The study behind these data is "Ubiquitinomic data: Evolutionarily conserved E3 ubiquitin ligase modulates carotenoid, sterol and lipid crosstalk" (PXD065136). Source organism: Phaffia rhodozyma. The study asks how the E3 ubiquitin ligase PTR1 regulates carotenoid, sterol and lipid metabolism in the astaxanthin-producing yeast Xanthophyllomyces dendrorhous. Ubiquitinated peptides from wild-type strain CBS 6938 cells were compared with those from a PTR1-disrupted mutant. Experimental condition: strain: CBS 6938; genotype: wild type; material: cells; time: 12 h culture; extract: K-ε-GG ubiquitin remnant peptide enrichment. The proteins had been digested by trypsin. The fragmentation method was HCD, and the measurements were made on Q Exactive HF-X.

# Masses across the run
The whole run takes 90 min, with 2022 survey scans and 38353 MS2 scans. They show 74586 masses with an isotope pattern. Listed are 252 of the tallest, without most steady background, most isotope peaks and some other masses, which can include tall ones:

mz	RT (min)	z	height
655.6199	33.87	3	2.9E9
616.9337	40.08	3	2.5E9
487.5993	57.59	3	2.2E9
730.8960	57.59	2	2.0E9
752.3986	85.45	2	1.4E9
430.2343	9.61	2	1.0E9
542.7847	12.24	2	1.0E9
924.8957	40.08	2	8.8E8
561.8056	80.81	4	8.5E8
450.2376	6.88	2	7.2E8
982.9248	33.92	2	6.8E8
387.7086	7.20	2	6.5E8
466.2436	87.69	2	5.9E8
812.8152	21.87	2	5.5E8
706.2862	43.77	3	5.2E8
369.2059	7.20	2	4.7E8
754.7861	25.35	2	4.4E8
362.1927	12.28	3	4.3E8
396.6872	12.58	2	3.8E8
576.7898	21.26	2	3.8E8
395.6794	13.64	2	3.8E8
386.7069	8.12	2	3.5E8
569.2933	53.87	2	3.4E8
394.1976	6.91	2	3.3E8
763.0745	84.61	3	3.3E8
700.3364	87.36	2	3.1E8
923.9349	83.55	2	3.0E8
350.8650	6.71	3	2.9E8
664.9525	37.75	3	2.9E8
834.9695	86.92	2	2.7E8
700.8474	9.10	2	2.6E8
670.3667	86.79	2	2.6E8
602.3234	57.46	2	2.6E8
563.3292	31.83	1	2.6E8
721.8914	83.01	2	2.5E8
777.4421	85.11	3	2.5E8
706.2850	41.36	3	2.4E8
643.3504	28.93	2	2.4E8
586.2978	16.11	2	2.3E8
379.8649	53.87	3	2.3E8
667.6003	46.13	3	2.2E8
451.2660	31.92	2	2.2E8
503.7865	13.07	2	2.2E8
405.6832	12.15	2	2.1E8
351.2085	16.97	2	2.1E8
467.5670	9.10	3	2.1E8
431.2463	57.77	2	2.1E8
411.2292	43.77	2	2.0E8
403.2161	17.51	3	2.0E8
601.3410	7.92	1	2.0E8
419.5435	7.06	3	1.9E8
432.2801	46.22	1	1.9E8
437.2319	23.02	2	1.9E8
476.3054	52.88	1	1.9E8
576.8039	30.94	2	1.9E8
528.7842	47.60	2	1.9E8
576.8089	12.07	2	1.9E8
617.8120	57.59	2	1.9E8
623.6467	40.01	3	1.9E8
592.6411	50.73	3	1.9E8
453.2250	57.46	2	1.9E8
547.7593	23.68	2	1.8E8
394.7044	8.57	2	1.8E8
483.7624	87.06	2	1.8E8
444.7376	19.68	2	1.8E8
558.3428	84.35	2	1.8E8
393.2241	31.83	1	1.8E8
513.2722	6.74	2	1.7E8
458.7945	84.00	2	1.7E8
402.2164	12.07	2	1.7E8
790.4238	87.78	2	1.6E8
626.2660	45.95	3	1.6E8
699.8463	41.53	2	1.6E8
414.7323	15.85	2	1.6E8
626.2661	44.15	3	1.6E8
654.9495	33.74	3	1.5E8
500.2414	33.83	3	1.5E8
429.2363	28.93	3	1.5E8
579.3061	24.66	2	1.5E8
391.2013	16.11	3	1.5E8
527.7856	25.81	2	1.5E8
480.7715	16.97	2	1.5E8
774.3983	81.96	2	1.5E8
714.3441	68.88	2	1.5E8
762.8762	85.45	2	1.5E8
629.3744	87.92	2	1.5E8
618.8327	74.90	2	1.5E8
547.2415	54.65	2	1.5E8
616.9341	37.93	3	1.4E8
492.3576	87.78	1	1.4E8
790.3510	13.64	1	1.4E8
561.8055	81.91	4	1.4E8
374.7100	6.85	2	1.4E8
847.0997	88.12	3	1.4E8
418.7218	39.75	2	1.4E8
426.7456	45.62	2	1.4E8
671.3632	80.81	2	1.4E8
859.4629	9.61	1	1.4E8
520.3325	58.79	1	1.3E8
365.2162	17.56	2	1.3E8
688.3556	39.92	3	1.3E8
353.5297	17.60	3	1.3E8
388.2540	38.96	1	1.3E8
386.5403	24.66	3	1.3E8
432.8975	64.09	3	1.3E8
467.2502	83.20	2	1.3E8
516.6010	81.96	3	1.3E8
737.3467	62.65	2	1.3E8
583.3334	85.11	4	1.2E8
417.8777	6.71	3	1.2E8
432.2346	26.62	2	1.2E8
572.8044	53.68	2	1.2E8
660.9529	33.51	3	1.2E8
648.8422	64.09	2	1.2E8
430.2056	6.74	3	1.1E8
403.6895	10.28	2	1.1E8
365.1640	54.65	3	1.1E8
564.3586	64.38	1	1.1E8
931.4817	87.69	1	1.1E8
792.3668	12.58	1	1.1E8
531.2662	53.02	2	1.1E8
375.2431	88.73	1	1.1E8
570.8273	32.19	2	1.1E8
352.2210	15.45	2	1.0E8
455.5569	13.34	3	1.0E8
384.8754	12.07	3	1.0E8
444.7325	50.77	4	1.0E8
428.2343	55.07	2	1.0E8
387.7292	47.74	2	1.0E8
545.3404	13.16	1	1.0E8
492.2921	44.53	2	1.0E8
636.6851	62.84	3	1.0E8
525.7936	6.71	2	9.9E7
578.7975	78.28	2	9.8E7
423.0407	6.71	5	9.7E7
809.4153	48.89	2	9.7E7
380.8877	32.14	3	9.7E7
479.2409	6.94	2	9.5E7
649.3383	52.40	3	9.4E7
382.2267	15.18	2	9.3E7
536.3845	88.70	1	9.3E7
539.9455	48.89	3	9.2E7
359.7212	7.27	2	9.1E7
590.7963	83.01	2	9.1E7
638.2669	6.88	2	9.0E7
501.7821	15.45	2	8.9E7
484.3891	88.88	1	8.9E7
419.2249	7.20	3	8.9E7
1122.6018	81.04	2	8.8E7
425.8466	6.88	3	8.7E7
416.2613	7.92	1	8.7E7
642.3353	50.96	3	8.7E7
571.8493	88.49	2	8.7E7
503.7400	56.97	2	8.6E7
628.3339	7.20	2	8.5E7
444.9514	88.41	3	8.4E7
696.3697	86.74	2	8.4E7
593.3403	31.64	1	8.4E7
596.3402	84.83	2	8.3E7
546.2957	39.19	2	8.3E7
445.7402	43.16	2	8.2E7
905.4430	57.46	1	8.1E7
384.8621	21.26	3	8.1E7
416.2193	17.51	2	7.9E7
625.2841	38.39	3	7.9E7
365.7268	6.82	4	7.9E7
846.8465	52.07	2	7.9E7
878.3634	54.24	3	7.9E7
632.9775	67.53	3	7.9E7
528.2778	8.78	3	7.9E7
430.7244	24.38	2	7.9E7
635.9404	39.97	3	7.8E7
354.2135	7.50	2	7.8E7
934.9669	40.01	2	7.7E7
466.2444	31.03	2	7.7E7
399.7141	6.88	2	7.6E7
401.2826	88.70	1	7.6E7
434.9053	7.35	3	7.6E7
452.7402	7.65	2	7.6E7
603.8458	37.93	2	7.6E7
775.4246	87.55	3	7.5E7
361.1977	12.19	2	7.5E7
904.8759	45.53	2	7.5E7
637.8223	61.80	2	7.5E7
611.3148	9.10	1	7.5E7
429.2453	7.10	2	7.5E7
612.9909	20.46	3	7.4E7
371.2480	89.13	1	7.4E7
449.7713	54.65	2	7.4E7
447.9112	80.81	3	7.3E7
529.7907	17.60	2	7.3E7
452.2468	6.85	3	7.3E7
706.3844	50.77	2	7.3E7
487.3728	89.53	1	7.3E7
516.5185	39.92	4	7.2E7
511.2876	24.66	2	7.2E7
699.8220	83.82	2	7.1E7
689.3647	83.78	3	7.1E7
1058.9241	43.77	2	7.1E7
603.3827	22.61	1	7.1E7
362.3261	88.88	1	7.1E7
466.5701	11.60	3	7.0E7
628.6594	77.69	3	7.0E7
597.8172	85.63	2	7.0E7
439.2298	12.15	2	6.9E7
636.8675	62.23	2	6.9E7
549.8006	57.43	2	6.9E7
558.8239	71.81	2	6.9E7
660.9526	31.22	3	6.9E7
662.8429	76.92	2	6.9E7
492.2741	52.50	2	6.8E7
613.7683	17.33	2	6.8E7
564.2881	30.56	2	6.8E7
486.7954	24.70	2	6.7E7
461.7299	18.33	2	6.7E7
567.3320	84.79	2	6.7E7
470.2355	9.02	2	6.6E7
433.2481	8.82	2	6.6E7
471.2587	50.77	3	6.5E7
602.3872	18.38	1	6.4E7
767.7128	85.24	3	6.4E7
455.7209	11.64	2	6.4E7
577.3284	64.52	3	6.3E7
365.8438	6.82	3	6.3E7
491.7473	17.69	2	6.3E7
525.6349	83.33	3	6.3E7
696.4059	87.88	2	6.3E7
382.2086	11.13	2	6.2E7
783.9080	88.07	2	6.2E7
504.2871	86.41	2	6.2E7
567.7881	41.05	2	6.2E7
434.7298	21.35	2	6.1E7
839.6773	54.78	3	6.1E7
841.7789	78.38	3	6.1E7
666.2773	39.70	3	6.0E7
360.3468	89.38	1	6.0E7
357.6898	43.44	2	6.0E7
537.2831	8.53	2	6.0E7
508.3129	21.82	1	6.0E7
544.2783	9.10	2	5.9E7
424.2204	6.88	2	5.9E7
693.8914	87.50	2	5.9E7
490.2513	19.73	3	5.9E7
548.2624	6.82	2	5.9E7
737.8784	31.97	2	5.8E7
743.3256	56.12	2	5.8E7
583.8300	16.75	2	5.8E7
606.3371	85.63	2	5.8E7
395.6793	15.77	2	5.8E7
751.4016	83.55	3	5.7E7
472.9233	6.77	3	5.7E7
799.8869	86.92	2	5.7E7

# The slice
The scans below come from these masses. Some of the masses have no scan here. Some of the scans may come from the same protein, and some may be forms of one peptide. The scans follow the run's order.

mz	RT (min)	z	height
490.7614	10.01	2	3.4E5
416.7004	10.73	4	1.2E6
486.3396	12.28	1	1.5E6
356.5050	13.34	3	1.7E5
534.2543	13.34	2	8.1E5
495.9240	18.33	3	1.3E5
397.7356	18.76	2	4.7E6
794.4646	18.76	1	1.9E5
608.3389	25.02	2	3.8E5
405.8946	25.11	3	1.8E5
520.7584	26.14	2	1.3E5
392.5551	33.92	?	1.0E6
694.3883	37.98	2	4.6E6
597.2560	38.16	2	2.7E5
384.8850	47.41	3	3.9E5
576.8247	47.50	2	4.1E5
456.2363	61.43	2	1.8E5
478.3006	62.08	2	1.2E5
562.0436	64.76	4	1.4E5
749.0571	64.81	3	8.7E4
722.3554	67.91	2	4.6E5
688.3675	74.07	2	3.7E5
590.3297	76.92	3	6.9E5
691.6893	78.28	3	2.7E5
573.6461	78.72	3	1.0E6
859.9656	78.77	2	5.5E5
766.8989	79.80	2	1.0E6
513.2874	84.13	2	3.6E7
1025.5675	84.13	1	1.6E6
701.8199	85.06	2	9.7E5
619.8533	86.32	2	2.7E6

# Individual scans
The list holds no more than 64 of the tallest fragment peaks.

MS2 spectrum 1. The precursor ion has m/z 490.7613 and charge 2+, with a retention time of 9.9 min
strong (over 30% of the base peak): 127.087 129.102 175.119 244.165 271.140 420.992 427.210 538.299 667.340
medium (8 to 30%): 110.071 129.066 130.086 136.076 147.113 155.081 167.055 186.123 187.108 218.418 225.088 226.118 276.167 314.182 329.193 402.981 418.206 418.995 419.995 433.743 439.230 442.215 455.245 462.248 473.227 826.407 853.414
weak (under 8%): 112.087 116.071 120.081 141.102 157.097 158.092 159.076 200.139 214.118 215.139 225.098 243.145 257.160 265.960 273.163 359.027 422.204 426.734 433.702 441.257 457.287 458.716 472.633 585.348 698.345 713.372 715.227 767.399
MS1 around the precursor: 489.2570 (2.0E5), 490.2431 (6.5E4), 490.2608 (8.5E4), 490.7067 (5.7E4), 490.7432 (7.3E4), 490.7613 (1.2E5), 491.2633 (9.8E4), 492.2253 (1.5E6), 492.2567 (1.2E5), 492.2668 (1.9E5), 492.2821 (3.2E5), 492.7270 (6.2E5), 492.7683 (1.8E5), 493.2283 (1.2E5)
Likeliest peptide: AK(gg)EVYTR
Match probability: 0.99
Alternatives: none found
Fragment matches:
667.340: y5
175.119: y1
538.299: y4
439.230: y3
455.245: y6++
276.167: y2
314.182: b2
136.076: immonium Y
158.092: y1-NH3
112.087: immonium R-NH3
422.204: y3-NH3

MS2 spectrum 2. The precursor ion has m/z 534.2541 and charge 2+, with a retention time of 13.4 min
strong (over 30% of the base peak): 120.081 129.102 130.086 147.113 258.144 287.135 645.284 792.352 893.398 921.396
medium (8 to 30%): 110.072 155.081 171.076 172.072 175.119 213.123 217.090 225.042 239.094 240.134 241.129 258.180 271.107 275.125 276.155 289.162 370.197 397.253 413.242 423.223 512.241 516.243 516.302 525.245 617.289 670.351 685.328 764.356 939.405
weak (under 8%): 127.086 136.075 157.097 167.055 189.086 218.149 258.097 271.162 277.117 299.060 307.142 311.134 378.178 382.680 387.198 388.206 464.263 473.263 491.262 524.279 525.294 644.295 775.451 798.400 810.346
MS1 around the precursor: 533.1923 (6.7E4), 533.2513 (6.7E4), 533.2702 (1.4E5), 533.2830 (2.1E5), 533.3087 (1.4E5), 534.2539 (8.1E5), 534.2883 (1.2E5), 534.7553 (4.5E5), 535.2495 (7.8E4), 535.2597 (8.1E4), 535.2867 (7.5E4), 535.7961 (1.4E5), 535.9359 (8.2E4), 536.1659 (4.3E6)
Likeliest peptide: TREEEFEK
Match probability: 0.99
Alternatives: none found
Fragment matches:
645.284: b5
147.113: y1
129.102: y1-H2O
921.396: b7
792.352: b6
130.086: y1-NH3
120.081: immonium F
893.398: a7
258.144: y2-H2O
764.356: a6
276.155: y2
525.245: parent-H2O++
423.223: y3
516.243: b4
617.289: a5
241.129: b2-NH3
810.346: y6
277.117: EF internal
387.198: b3

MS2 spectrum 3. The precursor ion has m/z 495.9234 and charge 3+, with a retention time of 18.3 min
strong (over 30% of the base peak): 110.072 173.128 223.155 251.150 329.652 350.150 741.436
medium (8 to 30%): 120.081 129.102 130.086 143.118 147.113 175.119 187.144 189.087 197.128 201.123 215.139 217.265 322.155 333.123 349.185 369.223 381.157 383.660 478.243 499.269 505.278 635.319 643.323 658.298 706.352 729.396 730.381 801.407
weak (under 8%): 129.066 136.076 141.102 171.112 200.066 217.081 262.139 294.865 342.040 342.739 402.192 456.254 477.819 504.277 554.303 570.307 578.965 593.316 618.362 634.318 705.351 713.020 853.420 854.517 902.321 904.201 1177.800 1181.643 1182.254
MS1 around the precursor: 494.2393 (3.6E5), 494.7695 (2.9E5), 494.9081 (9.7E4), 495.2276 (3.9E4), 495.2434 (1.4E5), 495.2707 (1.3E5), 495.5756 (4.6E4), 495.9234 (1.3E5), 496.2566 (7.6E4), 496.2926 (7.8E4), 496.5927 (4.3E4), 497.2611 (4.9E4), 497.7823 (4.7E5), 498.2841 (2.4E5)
Likeliest peptide: SISSNPVAHHSPPR
Match probability: 0.99
Alternatives: none found
Fragment matches:
173.128: a2
110.072: immonium H
643.323: y12++
499.269: y9++
175.119: y1
201.123: b2
730.381: y6
801.407: y7
369.223: y3
593.316: y5
456.254: y4
634.318: y12-H2O++

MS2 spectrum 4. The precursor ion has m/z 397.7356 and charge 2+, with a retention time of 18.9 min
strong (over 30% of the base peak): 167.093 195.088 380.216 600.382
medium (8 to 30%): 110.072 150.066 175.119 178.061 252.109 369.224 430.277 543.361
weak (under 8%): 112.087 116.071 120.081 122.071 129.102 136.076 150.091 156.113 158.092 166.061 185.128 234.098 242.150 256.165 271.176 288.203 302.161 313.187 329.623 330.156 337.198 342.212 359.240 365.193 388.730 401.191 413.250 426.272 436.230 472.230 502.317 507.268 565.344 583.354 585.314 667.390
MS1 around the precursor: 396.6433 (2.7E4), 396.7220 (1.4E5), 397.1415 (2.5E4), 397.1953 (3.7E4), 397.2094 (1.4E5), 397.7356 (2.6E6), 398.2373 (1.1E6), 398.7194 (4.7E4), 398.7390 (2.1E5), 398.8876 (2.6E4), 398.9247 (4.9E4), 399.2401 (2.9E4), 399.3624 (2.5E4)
Likeliest peptide: GHGLAAIR
Match probability: 0.99
Alternatives: none found
Fragment matches:
600.382: y6
195.088: b2
167.093: a2
175.119: y1
369.224: y7++
430.277: y4
252.109: b3
543.361: y5
110.072: immonium H
313.187: GLAA internal
359.240: y3
271.176: y2-NH3
158.092: y1-NH3
234.098: b3-H2O
242.150: GLA internal
507.268: b6
342.212: y3-NH3
365.193: b4
583.354: y6-NH3
337.198: a4
288.203: y2
413.250: y4-NH3
256.165: LAA internal
436.230: b5
185.128: LA internal
388.730: parent-H2O++
112.087: immonium R-NH3

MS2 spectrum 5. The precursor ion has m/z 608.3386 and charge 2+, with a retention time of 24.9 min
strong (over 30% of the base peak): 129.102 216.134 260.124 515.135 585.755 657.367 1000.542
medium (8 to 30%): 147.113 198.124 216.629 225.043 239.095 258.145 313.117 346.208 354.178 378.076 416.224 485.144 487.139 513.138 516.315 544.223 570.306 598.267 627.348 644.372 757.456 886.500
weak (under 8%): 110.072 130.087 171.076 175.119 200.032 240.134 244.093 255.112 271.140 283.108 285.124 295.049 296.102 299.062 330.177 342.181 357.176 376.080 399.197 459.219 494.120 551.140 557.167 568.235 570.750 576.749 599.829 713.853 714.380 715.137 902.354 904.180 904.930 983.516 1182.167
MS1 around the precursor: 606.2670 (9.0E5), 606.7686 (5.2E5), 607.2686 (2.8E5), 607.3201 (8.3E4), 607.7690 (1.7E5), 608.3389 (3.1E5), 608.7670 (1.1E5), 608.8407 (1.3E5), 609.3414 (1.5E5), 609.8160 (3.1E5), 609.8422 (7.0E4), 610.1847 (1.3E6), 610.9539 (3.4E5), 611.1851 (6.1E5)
Likeliest peptide: SKNELQGIAQK
Match probability: 0.99
Alternatives: none found
Fragment matches:
129.102: y1-H2O
1000.542: y9
216.134: b2
346.208: y3
516.315: y5
757.456: y7
147.113: y1
644.372: y6
886.500: y8
627.348: y6-NH3
258.145: y2-NH3
198.124: b2-H2O
599.829: parent-NH3++
130.087: y1-NH3
330.177: b3
983.516: y9-NH3
357.176: NEL internal
459.219: b4

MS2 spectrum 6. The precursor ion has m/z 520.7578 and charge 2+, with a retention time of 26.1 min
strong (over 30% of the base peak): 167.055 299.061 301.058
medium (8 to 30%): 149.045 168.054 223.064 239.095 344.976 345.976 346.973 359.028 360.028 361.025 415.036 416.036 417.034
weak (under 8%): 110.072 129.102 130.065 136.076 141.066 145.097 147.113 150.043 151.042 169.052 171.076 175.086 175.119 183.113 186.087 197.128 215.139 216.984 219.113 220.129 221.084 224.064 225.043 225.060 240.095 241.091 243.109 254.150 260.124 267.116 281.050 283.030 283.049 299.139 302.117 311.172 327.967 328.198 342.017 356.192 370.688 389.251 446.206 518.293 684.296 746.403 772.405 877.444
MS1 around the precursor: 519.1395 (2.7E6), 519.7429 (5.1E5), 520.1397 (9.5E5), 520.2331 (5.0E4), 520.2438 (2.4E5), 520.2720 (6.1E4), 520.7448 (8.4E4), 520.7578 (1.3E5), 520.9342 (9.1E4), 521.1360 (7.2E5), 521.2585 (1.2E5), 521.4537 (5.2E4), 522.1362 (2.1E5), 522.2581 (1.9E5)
Likeliest peptide: YMDLEK(gg)K
Match probability: 0.90
Alternatives: none found
Fragment matches:
136.076: immonium Y
267.116: a2
746.403: y5
129.102: y1-H2O
877.444: y6
147.113: y1
389.251: y2
518.293: y3

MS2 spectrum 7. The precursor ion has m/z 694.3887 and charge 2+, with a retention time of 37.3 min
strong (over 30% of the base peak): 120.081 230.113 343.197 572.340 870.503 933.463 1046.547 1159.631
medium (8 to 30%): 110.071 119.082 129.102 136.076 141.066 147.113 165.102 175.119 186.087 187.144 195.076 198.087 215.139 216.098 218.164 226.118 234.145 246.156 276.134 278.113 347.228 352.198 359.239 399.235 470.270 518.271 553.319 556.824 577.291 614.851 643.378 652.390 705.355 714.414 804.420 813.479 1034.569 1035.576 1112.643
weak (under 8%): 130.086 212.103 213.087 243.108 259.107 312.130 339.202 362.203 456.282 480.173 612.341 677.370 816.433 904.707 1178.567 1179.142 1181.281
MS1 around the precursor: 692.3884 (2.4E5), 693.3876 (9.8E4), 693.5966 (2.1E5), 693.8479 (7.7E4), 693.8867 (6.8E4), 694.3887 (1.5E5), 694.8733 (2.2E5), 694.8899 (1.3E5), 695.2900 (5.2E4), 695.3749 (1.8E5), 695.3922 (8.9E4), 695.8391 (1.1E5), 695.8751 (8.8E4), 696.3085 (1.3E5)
Likeliest peptide: AGFWLVK(gg)DLPK
Match probability: 0.40
Alternatives: none found
Fragment matches:
120.081: immonium F
714.414: y5
276.134: b3
129.102: y1-H2O
1112.643: y8
147.113: y1
556.824: y8++
813.479: y6
130.086: y1-NH3

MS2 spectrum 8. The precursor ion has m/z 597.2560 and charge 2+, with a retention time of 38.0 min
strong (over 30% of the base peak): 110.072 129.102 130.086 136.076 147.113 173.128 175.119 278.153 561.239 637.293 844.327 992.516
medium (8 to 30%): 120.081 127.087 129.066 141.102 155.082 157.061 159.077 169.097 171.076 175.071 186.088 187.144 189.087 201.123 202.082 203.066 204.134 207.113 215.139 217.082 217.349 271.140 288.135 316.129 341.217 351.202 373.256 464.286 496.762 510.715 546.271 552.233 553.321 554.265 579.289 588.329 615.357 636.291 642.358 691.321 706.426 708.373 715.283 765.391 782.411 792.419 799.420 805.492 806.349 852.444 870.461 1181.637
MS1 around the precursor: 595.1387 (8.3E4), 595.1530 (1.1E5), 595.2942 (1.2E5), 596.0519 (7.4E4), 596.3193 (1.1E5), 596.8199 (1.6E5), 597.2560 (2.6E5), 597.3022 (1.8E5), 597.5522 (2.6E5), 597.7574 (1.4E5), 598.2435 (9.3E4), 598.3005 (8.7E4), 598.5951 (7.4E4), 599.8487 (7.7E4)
Likeliest peptide: no peptide assigned

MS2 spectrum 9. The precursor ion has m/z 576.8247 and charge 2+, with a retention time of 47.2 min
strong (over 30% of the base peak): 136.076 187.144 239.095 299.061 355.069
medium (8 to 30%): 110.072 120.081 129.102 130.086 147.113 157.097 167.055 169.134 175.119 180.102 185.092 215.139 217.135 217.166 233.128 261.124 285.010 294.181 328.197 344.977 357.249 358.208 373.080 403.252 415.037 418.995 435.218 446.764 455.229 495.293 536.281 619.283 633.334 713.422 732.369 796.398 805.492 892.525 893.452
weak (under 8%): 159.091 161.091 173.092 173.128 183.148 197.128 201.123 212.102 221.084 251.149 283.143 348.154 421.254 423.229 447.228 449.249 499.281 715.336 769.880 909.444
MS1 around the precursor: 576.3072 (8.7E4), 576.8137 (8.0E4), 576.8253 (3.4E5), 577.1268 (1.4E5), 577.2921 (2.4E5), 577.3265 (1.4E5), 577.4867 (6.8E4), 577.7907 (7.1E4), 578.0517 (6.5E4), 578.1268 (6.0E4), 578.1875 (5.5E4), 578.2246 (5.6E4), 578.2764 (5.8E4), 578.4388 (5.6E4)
Likeliest peptide: YPSPTHIPIK
Match probability: 0.99
Alternatives: none found
Fragment matches:
136.076: immonium Y
129.102: y1-H2O
147.113: y1
357.249: y3
893.452: b8
805.492: y7
110.072: immonium H
233.128: a2
892.525: y8
130.086: y1-NH3
495.293: y9++
261.124: b2
403.252: y7++
633.334: PSPTHI internal
796.398: b7
446.764: y8++
449.249: PTHI internal
348.154: b3
447.228: b8++

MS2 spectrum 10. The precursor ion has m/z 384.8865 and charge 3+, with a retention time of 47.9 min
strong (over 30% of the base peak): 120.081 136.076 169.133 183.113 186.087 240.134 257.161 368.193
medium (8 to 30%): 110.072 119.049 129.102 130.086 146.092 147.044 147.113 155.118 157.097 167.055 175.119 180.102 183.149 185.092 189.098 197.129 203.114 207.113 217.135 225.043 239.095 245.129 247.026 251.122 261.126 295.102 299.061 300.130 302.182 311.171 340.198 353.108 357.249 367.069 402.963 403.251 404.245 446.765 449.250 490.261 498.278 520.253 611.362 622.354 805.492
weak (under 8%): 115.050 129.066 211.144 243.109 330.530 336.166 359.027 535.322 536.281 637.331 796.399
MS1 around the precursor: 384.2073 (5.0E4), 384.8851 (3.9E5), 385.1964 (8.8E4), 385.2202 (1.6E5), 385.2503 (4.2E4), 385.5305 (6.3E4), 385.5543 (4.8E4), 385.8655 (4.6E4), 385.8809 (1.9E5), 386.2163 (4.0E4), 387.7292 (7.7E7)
The same neutral mass as scan 9, in a different charge state. Recurring here: scan 9's b2, b7, y1, y3, y7, y7++ and y8++.
Likeliest peptide: YPSPTHIPIK
Match probability: 0.90
Alternatives: none found
Fragment matches:
136.076: immonium Y
147.113: y1
357.249: y3
129.102: y1-H2O
403.251: y7++
110.072: immonium H
130.086: y1-NH3
805.492: y7
449.250: PTHI internal
520.253: PSPTH internal
261.126: b2
446.765: y8++
330.530: y9+++
336.166: PTH internal
796.399: b7

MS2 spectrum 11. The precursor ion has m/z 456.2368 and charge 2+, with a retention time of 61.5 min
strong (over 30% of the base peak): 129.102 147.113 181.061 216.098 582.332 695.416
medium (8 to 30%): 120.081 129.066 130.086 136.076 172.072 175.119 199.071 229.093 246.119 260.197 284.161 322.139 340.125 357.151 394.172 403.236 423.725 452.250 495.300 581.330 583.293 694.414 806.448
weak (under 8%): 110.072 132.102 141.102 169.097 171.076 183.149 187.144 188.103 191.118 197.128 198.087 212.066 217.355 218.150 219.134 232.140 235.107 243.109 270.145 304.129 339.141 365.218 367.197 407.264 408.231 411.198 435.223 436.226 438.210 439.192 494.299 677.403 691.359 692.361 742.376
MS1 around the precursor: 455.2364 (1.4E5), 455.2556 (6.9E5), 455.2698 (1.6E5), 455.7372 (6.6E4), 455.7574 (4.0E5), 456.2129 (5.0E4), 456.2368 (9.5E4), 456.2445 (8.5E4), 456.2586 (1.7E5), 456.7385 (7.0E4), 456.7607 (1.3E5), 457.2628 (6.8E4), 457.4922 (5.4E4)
Likeliest peptide: TNLMSFAK
Match probability: 0.99
Alternatives: none found
Fragment matches:
216.098: b2
147.113: y1
129.102: y1-H2O
120.081: immonium F
199.071: b2-NH3
130.086: y1-NH3
452.250: y4
583.293: y5
218.150: y2
188.103: a2
435.223: y4-NH3
365.218: y3
198.087: b2-H2O
Probable second peptide in the scan: SQISSFLK/2 at m/z 455.26, with y2 260.197, y3 407.264, y4 494.299, y5 581.330, y6 694.414

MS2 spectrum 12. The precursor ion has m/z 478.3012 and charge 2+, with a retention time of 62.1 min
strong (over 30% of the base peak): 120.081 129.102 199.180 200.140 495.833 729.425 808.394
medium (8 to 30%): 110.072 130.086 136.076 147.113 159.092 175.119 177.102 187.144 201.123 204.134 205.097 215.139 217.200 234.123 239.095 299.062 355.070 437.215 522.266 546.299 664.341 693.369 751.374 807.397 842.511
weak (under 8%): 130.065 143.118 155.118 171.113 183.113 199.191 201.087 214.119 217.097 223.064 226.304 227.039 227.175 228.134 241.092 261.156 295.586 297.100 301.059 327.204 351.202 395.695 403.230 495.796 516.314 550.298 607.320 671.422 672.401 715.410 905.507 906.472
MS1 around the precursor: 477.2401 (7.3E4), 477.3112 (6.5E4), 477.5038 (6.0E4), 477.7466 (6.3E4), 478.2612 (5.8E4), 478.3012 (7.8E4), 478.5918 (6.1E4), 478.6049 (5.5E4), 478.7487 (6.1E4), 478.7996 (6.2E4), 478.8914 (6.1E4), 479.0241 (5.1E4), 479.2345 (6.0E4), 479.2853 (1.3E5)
Likeliest peptide: LIGGVLVER
Match probability: 0.95
Alternatives: none found
Fragment matches:
729.425: y7
199.180: a2
175.119: y1
842.511: y8
227.175: b2
516.314: y4
672.401: y6
228.134: IGG internal
403.230: y3
214.119: GGV internal
327.204: IGGV internal

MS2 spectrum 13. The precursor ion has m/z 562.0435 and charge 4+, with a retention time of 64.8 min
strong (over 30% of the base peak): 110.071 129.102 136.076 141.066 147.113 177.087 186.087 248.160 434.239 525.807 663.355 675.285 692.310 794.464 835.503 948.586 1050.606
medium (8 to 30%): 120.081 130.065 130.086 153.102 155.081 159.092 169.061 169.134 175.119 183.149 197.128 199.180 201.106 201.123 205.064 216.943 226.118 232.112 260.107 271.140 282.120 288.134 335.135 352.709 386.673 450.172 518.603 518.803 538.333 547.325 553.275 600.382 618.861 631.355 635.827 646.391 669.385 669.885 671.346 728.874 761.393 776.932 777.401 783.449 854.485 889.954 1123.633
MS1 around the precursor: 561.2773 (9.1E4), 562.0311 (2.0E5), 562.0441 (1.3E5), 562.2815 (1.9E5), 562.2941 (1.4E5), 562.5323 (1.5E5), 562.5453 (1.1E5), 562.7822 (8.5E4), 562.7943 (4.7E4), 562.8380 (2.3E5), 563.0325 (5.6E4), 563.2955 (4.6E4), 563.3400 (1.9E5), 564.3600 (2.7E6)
Likeliest peptide: YGNVC(cam)VSQTLSK(gg)GHGLAAIR
Match probability: 0.90
Alternatives: none found
Fragment matches:
136.076: immonium Y
110.071: immonium H
675.285: b6-H2O
794.464: y8
175.119: y1
618.861: y11++
669.885: y12++ isotope
600.382: y6
335.135: b3
669.385: y12++
518.803: y9++
776.932: y14++
271.140: GNV internal
1123.633: y10

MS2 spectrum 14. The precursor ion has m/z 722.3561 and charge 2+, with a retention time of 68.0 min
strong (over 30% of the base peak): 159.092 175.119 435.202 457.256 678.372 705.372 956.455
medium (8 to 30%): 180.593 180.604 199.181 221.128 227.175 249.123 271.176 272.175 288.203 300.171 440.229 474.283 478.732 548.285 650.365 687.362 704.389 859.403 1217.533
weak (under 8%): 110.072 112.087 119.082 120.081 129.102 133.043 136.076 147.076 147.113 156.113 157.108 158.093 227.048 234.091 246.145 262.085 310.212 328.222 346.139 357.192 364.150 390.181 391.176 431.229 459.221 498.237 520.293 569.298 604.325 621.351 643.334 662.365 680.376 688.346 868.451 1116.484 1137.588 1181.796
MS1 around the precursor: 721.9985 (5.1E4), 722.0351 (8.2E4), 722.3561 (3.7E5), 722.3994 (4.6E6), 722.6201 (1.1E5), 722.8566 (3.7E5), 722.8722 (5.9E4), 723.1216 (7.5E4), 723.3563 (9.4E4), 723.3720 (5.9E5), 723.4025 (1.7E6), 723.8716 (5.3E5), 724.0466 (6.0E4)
Likeliest peptide: ILTC(cam)PPTYGMYK
Match probability: 0.90
Alternatives: none found
Fragment matches:
956.455: y8
227.175: b2
478.732: y8++
199.181: a2
859.403: y7
1217.533: y10
136.076: immonium Y
129.102: y1-H2O
1116.484: y9
328.222: b3
133.043: immonium C(cam)
498.237: y4
310.212: b3-H2O
147.113: y1

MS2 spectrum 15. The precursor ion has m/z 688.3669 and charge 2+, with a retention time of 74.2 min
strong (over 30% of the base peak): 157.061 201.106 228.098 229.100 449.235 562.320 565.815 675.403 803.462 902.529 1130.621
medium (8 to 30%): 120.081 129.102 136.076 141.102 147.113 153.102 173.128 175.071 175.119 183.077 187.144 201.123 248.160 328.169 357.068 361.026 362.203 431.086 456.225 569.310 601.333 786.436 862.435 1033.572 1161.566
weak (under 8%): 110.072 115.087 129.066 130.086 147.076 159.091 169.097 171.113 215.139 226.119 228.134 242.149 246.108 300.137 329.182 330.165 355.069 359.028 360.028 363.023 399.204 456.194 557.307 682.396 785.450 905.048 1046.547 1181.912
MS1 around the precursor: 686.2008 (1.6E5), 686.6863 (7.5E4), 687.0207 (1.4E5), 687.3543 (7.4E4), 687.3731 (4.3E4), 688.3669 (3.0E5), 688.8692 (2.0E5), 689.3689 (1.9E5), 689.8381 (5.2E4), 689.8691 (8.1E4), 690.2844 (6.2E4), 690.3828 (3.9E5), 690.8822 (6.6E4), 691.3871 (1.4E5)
Likeliest peptide: SSAPMVQILSNTK
Match probability: 0.99
Alternatives: none found
Fragment matches:
565.815: y10++
229.100: PM internal
902.529: y8
803.462: y7
1130.621: y10
201.106: PM-CO internal
228.098: b3-H2O
675.403: y6
449.235: y4
157.061: b2-H2O
562.320: y5
1033.572: y9
786.436: y7-NH3
328.169: PMV internal
456.225: PMVQ internal
129.102: y1-H2O
147.113: y1
569.310: PMVQI internal
601.333: y11++
173.128: LS-CO internal
362.203: y3
248.160: y2
175.071: b2
201.123: LS internal
141.102: AP-CO internal
557.307: y10-NH3++
130.086: y1-NH3
169.097: AP internal
785.450: y7-H2O
147.076: a2
246.108: b3
228.134: VQ internal
456.194: b5-H2O
399.204: APMV internal
300.137: APM internal
682.396: PMVQIL internal
242.149: QI internal

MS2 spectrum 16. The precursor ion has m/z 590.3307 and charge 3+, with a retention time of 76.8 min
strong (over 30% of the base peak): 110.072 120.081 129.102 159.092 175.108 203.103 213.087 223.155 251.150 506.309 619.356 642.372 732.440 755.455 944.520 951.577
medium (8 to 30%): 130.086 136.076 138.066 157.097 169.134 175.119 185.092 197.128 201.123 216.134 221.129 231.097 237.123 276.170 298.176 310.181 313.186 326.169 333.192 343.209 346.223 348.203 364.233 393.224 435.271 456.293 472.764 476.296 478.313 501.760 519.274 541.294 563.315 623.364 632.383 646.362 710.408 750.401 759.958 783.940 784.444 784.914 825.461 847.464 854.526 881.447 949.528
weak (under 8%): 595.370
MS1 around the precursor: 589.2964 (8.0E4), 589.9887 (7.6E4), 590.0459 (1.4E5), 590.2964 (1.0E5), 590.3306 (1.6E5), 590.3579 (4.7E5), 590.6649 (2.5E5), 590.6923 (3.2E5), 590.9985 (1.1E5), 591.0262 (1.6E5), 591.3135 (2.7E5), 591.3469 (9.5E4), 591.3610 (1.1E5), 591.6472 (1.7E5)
Likeliest peptide: TTFKPLHPDIPVTFR
Match probability: 0.99
Alternatives: none found
Fragment matches:
619.356: y5
110.072: immonium H
944.520: y8
175.108: a2
120.081: immonium F
203.103: b2
732.440: y6
646.362: y11++
185.092: b2-H2O
825.461: b7
348.203: PLH internal
519.274: b9++
175.119: y1
847.464: y7
476.296: KPLH internal
784.444: y13++ isotope
326.169: PDI internal
541.294: y9++
710.408: y12++
472.764: y8++
310.181: y5++
783.940: y13++
298.176: PVT internal
Probable second peptide in the scan: HLIAAPSKPVLWIAPR/3 at m/z 590.36, with b2 251.150, y3 343.209, b3 364.233, b4 435.271, y4 456.293, b5 506.309, y5 642.372, y6 755.455, y7 854.526, y8 951.577

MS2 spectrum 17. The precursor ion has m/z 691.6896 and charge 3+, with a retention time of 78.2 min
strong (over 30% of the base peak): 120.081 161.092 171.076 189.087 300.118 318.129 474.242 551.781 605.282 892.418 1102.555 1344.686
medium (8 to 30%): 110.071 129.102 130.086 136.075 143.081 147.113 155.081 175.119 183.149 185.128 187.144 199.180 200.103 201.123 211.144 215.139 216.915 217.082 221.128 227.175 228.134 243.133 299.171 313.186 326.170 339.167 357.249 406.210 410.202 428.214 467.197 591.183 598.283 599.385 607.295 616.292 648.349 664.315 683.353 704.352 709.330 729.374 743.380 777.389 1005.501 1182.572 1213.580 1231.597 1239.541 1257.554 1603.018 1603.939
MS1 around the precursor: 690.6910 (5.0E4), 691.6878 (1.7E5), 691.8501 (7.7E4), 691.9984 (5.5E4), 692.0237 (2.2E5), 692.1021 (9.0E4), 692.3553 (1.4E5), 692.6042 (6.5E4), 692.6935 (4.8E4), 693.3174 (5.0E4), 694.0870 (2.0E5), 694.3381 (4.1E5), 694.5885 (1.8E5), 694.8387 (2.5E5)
Likeliest peptide: TSEVQAIIEPLDEK(gg)C(cam)VK
Match probability: 0.99
Alternatives: none found
Fragment matches:
1102.555: y8
551.781: y8++
300.118: b3-H2O
892.418: y6
318.129: b3
189.087: b2
161.092: a2
171.076: b2-H2O
1344.686: y10
215.139: IE-CO internal
147.113: y1
1231.597: y9
243.133: IE internal
313.186: QAI internal
183.149: PL-CO internal
299.171: VQA internal
129.102: y1-H2O
200.103: QA internal
729.374: b7
777.389: y5
616.292: b6
607.295: y9-H2O++
406.210: y3
1005.501: y7
211.144: PL internal
199.180: II-CO internal
648.349: y4
1213.580: y9-H2O
228.134: VQ internal
130.086: y1-NH3
428.214: EVQA internal
326.170: PLD internal
185.128: AI internal
227.175: II internal
598.283: b6-H2O
217.082: SE internal

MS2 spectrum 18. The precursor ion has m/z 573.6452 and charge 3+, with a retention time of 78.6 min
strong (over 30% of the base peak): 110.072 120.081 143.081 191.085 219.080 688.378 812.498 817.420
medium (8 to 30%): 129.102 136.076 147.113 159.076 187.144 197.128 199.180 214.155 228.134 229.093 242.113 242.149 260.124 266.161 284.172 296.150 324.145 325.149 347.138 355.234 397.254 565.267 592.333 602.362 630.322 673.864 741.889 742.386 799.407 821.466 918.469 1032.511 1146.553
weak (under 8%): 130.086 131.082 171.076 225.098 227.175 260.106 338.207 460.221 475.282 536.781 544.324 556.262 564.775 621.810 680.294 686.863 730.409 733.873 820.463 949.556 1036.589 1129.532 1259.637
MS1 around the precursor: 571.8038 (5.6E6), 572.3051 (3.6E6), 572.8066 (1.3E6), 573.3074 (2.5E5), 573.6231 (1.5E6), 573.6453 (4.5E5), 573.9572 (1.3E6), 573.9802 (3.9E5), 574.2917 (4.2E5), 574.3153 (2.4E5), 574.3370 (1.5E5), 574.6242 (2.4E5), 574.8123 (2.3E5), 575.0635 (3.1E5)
Likeliest peptide: TGTLYFSHPLQVVTR
Match probability: 0.99
Alternatives: none found
Fragment matches:
812.498: y7
120.081: immonium F
110.072: immonium H
673.864: y11++
592.333: y10++
159.076: b2
260.124: b3
242.113: b3-H2O
136.076: immonium Y
602.362: y5
475.282: y8++
131.082: a2
1036.589: y9
949.556: y8
730.409: y12++
Probable second peptide in the scan: SMQLLNNTEGSFLHK/3 at m/z 573.62, with y1 147.113, b2 219.080, y2 284.172, b3 347.138, y3 397.254, b4 460.221, y4 544.324, y6 688.378, y7 817.420, y8 918.469, y9 1032.511, y10 1146.553, y11 1259.637

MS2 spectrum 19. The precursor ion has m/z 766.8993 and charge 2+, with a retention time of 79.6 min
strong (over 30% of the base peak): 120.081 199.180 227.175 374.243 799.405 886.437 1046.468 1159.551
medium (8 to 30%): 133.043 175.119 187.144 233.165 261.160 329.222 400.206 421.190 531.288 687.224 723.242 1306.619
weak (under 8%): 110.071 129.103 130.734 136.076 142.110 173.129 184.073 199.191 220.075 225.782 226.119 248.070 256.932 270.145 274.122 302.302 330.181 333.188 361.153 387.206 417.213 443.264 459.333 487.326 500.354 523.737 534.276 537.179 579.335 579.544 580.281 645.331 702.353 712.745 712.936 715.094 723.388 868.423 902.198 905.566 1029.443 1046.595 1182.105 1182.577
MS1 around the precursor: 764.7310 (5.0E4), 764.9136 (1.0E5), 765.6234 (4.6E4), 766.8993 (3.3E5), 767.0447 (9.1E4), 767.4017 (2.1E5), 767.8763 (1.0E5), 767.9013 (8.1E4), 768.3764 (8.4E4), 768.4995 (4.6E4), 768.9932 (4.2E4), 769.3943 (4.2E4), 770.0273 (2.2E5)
Likeliest peptide: LIFLC(cam)SPGNPTGTR
Match probability: 0.99
Alternatives: none found
Fragment matches:
799.405: y8
1046.468: y10
227.175: b2
886.437: y9
374.243: b3
199.180: a2
1159.551: y11
120.081: immonium F
1306.619: y12
531.288: y5
261.160: IF internal
233.165: IF-CO internal
421.190: FLC(cam) internal
133.043: immonium C(cam)
175.119: y1
400.206: y8++
274.122: LC(cam) internal
1029.443: y10-NH3
459.333: a4
417.213: y4-NH3
248.070: C(cam)S internal
523.737: y10++
702.353: y7
487.326: b4
534.276: IFLC(cam) internal
645.331: y6
333.188: y3
220.075: C(cam)S-CO internal
580.281: y11++
361.153: LC(cam)S internal
868.423: y9-H2O

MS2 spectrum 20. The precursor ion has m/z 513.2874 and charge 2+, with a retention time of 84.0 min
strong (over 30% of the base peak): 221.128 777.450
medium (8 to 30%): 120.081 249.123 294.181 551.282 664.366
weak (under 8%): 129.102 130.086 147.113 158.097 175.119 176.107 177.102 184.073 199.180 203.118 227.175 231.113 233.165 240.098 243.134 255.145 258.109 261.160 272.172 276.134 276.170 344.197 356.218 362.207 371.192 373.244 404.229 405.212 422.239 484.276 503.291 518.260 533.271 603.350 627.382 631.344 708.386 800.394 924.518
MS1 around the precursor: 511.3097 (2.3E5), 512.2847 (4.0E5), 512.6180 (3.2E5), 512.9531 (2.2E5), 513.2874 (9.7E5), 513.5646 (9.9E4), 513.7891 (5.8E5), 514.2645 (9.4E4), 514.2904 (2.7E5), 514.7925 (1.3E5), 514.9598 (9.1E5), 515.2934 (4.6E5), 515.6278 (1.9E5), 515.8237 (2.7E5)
Likeliest peptide: TFLLEQFK
Match probability: 0.99
Alternatives: none found
Fragment matches:
221.128: a2
777.450: y6
249.123: b2
664.366: y5
120.081: immonium F
551.282: y4
294.181: y2
405.212: y3-NH3
422.239: y3
199.180: LL-CO internal
533.271: y4-H2O
227.175: LL internal
371.192: LEQ internal
404.229: y3-H2O
129.102: y1-H2O
233.165: FL-CO internal
362.207: b3
258.109: EQ internal
484.276: LLEQ internal
147.113: y1
356.218: LLE internal
924.518: y7
240.098: EQ-H2O internal
261.160: FL internal
518.260: LEQF internal
243.134: LE internal
276.134: QF internal
276.170: y2-H2O
130.086: y1-NH3
231.113: b2-H2O
344.197: b3-H2O

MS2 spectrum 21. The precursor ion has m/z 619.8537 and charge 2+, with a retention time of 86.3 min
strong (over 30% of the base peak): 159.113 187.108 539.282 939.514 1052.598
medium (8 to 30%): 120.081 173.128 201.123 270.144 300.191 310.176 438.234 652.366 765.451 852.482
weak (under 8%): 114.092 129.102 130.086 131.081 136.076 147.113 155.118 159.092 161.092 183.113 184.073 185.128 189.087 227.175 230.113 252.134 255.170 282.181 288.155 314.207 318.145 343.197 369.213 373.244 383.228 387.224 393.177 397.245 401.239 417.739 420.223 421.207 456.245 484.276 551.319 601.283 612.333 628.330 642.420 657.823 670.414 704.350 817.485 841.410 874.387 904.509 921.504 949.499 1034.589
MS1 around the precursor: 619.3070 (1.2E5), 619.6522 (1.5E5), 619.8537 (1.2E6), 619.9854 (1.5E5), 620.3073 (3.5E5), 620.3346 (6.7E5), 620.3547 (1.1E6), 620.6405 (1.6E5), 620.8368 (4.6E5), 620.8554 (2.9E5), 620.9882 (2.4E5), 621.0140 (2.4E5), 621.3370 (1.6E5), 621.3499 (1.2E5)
Likeliest peptide: SVLSSLITQYK
Match probability: 0.99
Alternatives: none found
Fragment matches:
159.113: a2
187.108: b2
939.514: y8
1052.598: y9
539.282: y4
852.482: y7
652.366: y5
201.123: LS internal
765.451: y6
300.191: b3
438.234: y3
310.176: y2
173.128: LS-CO internal
270.144: LSS-H2O internal
421.207: y3-NH3
420.223: y3-H2O
147.113: y1
401.239: LSSL internal
288.155: LSS internal
230.113: TQ internal
383.228: y6++
129.102: y1-H2O
1034.589: y9-H2O
369.213: b4-H2O
387.224: b4
183.113: LS-H2O internal
456.245: b5-H2O
130.086: y1-NH3
921.504: y8-H2O
282.181: b3-H2O
393.177: TQY internal
343.197: ITQ internal
314.207: SLI internal
417.739: y7-H2O++
136.076: immonium Y
227.175: LI internal

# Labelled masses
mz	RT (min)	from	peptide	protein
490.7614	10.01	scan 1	AK(gg)EVYTR	histidinol-phosphate transaminase (A0A0F7SUF0)
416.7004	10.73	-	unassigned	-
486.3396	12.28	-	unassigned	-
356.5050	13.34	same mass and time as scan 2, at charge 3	TREEEFEK	Prefoldin beta-like protein (A0A0F7SM99)
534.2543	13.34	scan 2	TREEEFEK	Prefoldin beta-like protein (A0A0F7SM99)
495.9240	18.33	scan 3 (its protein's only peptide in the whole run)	SISSNPVAHHSPPR	Transcription factor BYE1 (A0A0F7SWR8) (rests on one peptide)
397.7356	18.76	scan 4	GHGLAAIR	histidinol-phosphate transaminase (A0A0F7SUF0)
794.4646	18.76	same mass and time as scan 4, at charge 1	GHGLAAIR	histidinol-phosphate transaminase (A0A0F7SUF0)
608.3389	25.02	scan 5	SKNELQGIAQK	Prefoldin beta-like protein (A0A0F7SM99)
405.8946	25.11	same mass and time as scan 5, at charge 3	SKNELQGIAQK	Prefoldin beta-like protein (A0A0F7SM99)
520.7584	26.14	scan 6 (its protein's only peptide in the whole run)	YMDLEK(gg)K	Predicted membrane protein (A0A0F7SIK4) (rests on one peptide)
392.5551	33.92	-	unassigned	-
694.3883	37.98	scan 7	AGFWLVK(gg)DLPK (only a guess)	mRNA splicing factor (A0A0F7SK54), if the peptide is right
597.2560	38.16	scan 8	unassigned	-
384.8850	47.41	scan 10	YPSPTHIPIK	histidinol-phosphate transaminase (A0A0F7SUF0)
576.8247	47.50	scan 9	YPSPTHIPIK	histidinol-phosphate transaminase (A0A0F7SUF0)
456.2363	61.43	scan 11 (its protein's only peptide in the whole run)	TNLMSFAK	Structural maintenance of chromosomes protein 5 (A0A0F7SMY8) (rests on one peptide)
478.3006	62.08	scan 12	LIGGVLVER	Prefoldin beta-like protein (A0A0F7SM99)
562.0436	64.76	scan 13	YGNVC(cam)VSQTLSK(gg)GHGLAAIR	histidinol-phosphate transaminase (A0A0F7SUF0)
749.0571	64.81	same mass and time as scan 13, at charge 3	YGNVC(cam)VSQTLSK(gg)GHGLAAIR	histidinol-phosphate transaminase (A0A0F7SUF0)
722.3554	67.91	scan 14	ILTC(cam)PPTYGMYK	histidinol-phosphate transaminase (A0A0F7SUF0)
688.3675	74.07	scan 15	SSAPMVQILSNTK	histidinol-phosphate transaminase (A0A0F7SUF0)
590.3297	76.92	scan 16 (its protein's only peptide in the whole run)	TTFKPLHPDIPVTFR	Mediator of RNA polymerase II transcription subunit 21 (A0A0F7SSN7) (rests on one peptide)
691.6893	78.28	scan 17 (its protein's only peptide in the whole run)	TSEVQAIIEPLDEK(gg)C(cam)VK	Ferric reductase, NADH/NADPH oxidase and related proteins (A0A0F7SJ62) (rests on one peptide)
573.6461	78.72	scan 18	TGTLYFSHPLQVVTR	mRNA splicing factor (A0A0F7SK54)
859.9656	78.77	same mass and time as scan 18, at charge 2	TGTLYFSHPLQVVTR	mRNA splicing factor (A0A0F7SK54)
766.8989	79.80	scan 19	LIFLC(cam)SPGNPTGTR	histidinol-phosphate transaminase (A0A0F7SUF0)
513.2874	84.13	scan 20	TFLLEQFK	histidinol-phosphate transaminase (A0A0F7SUF0)
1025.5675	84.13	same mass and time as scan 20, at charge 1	TFLLEQFK	histidinol-phosphate transaminase (A0A0F7SUF0)
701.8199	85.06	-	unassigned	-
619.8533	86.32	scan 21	SVLSSLITQYK	Prefoldin beta-like protein (A0A0F7SM99)

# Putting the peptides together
- Scans 1, 4, 9, 10, 13, 14, 15, 19 and 20: 8 peptides of histidinol-phosphate transaminase (A0A0F7SUF0, Phaffia rhodozyma). These scans cover residues 76-85, 125-136, 177-190, 234-253, 259-271, 308-315 and 349-355 of its 399 residues.
- Scans 2, 5, 12 and 21: 4 peptides of Prefoldin beta-like protein (A0A0F7SM99, Phaffia rhodozyma). These scans cover residues 18-28, 61-69 and 87-105 of its 120 residues.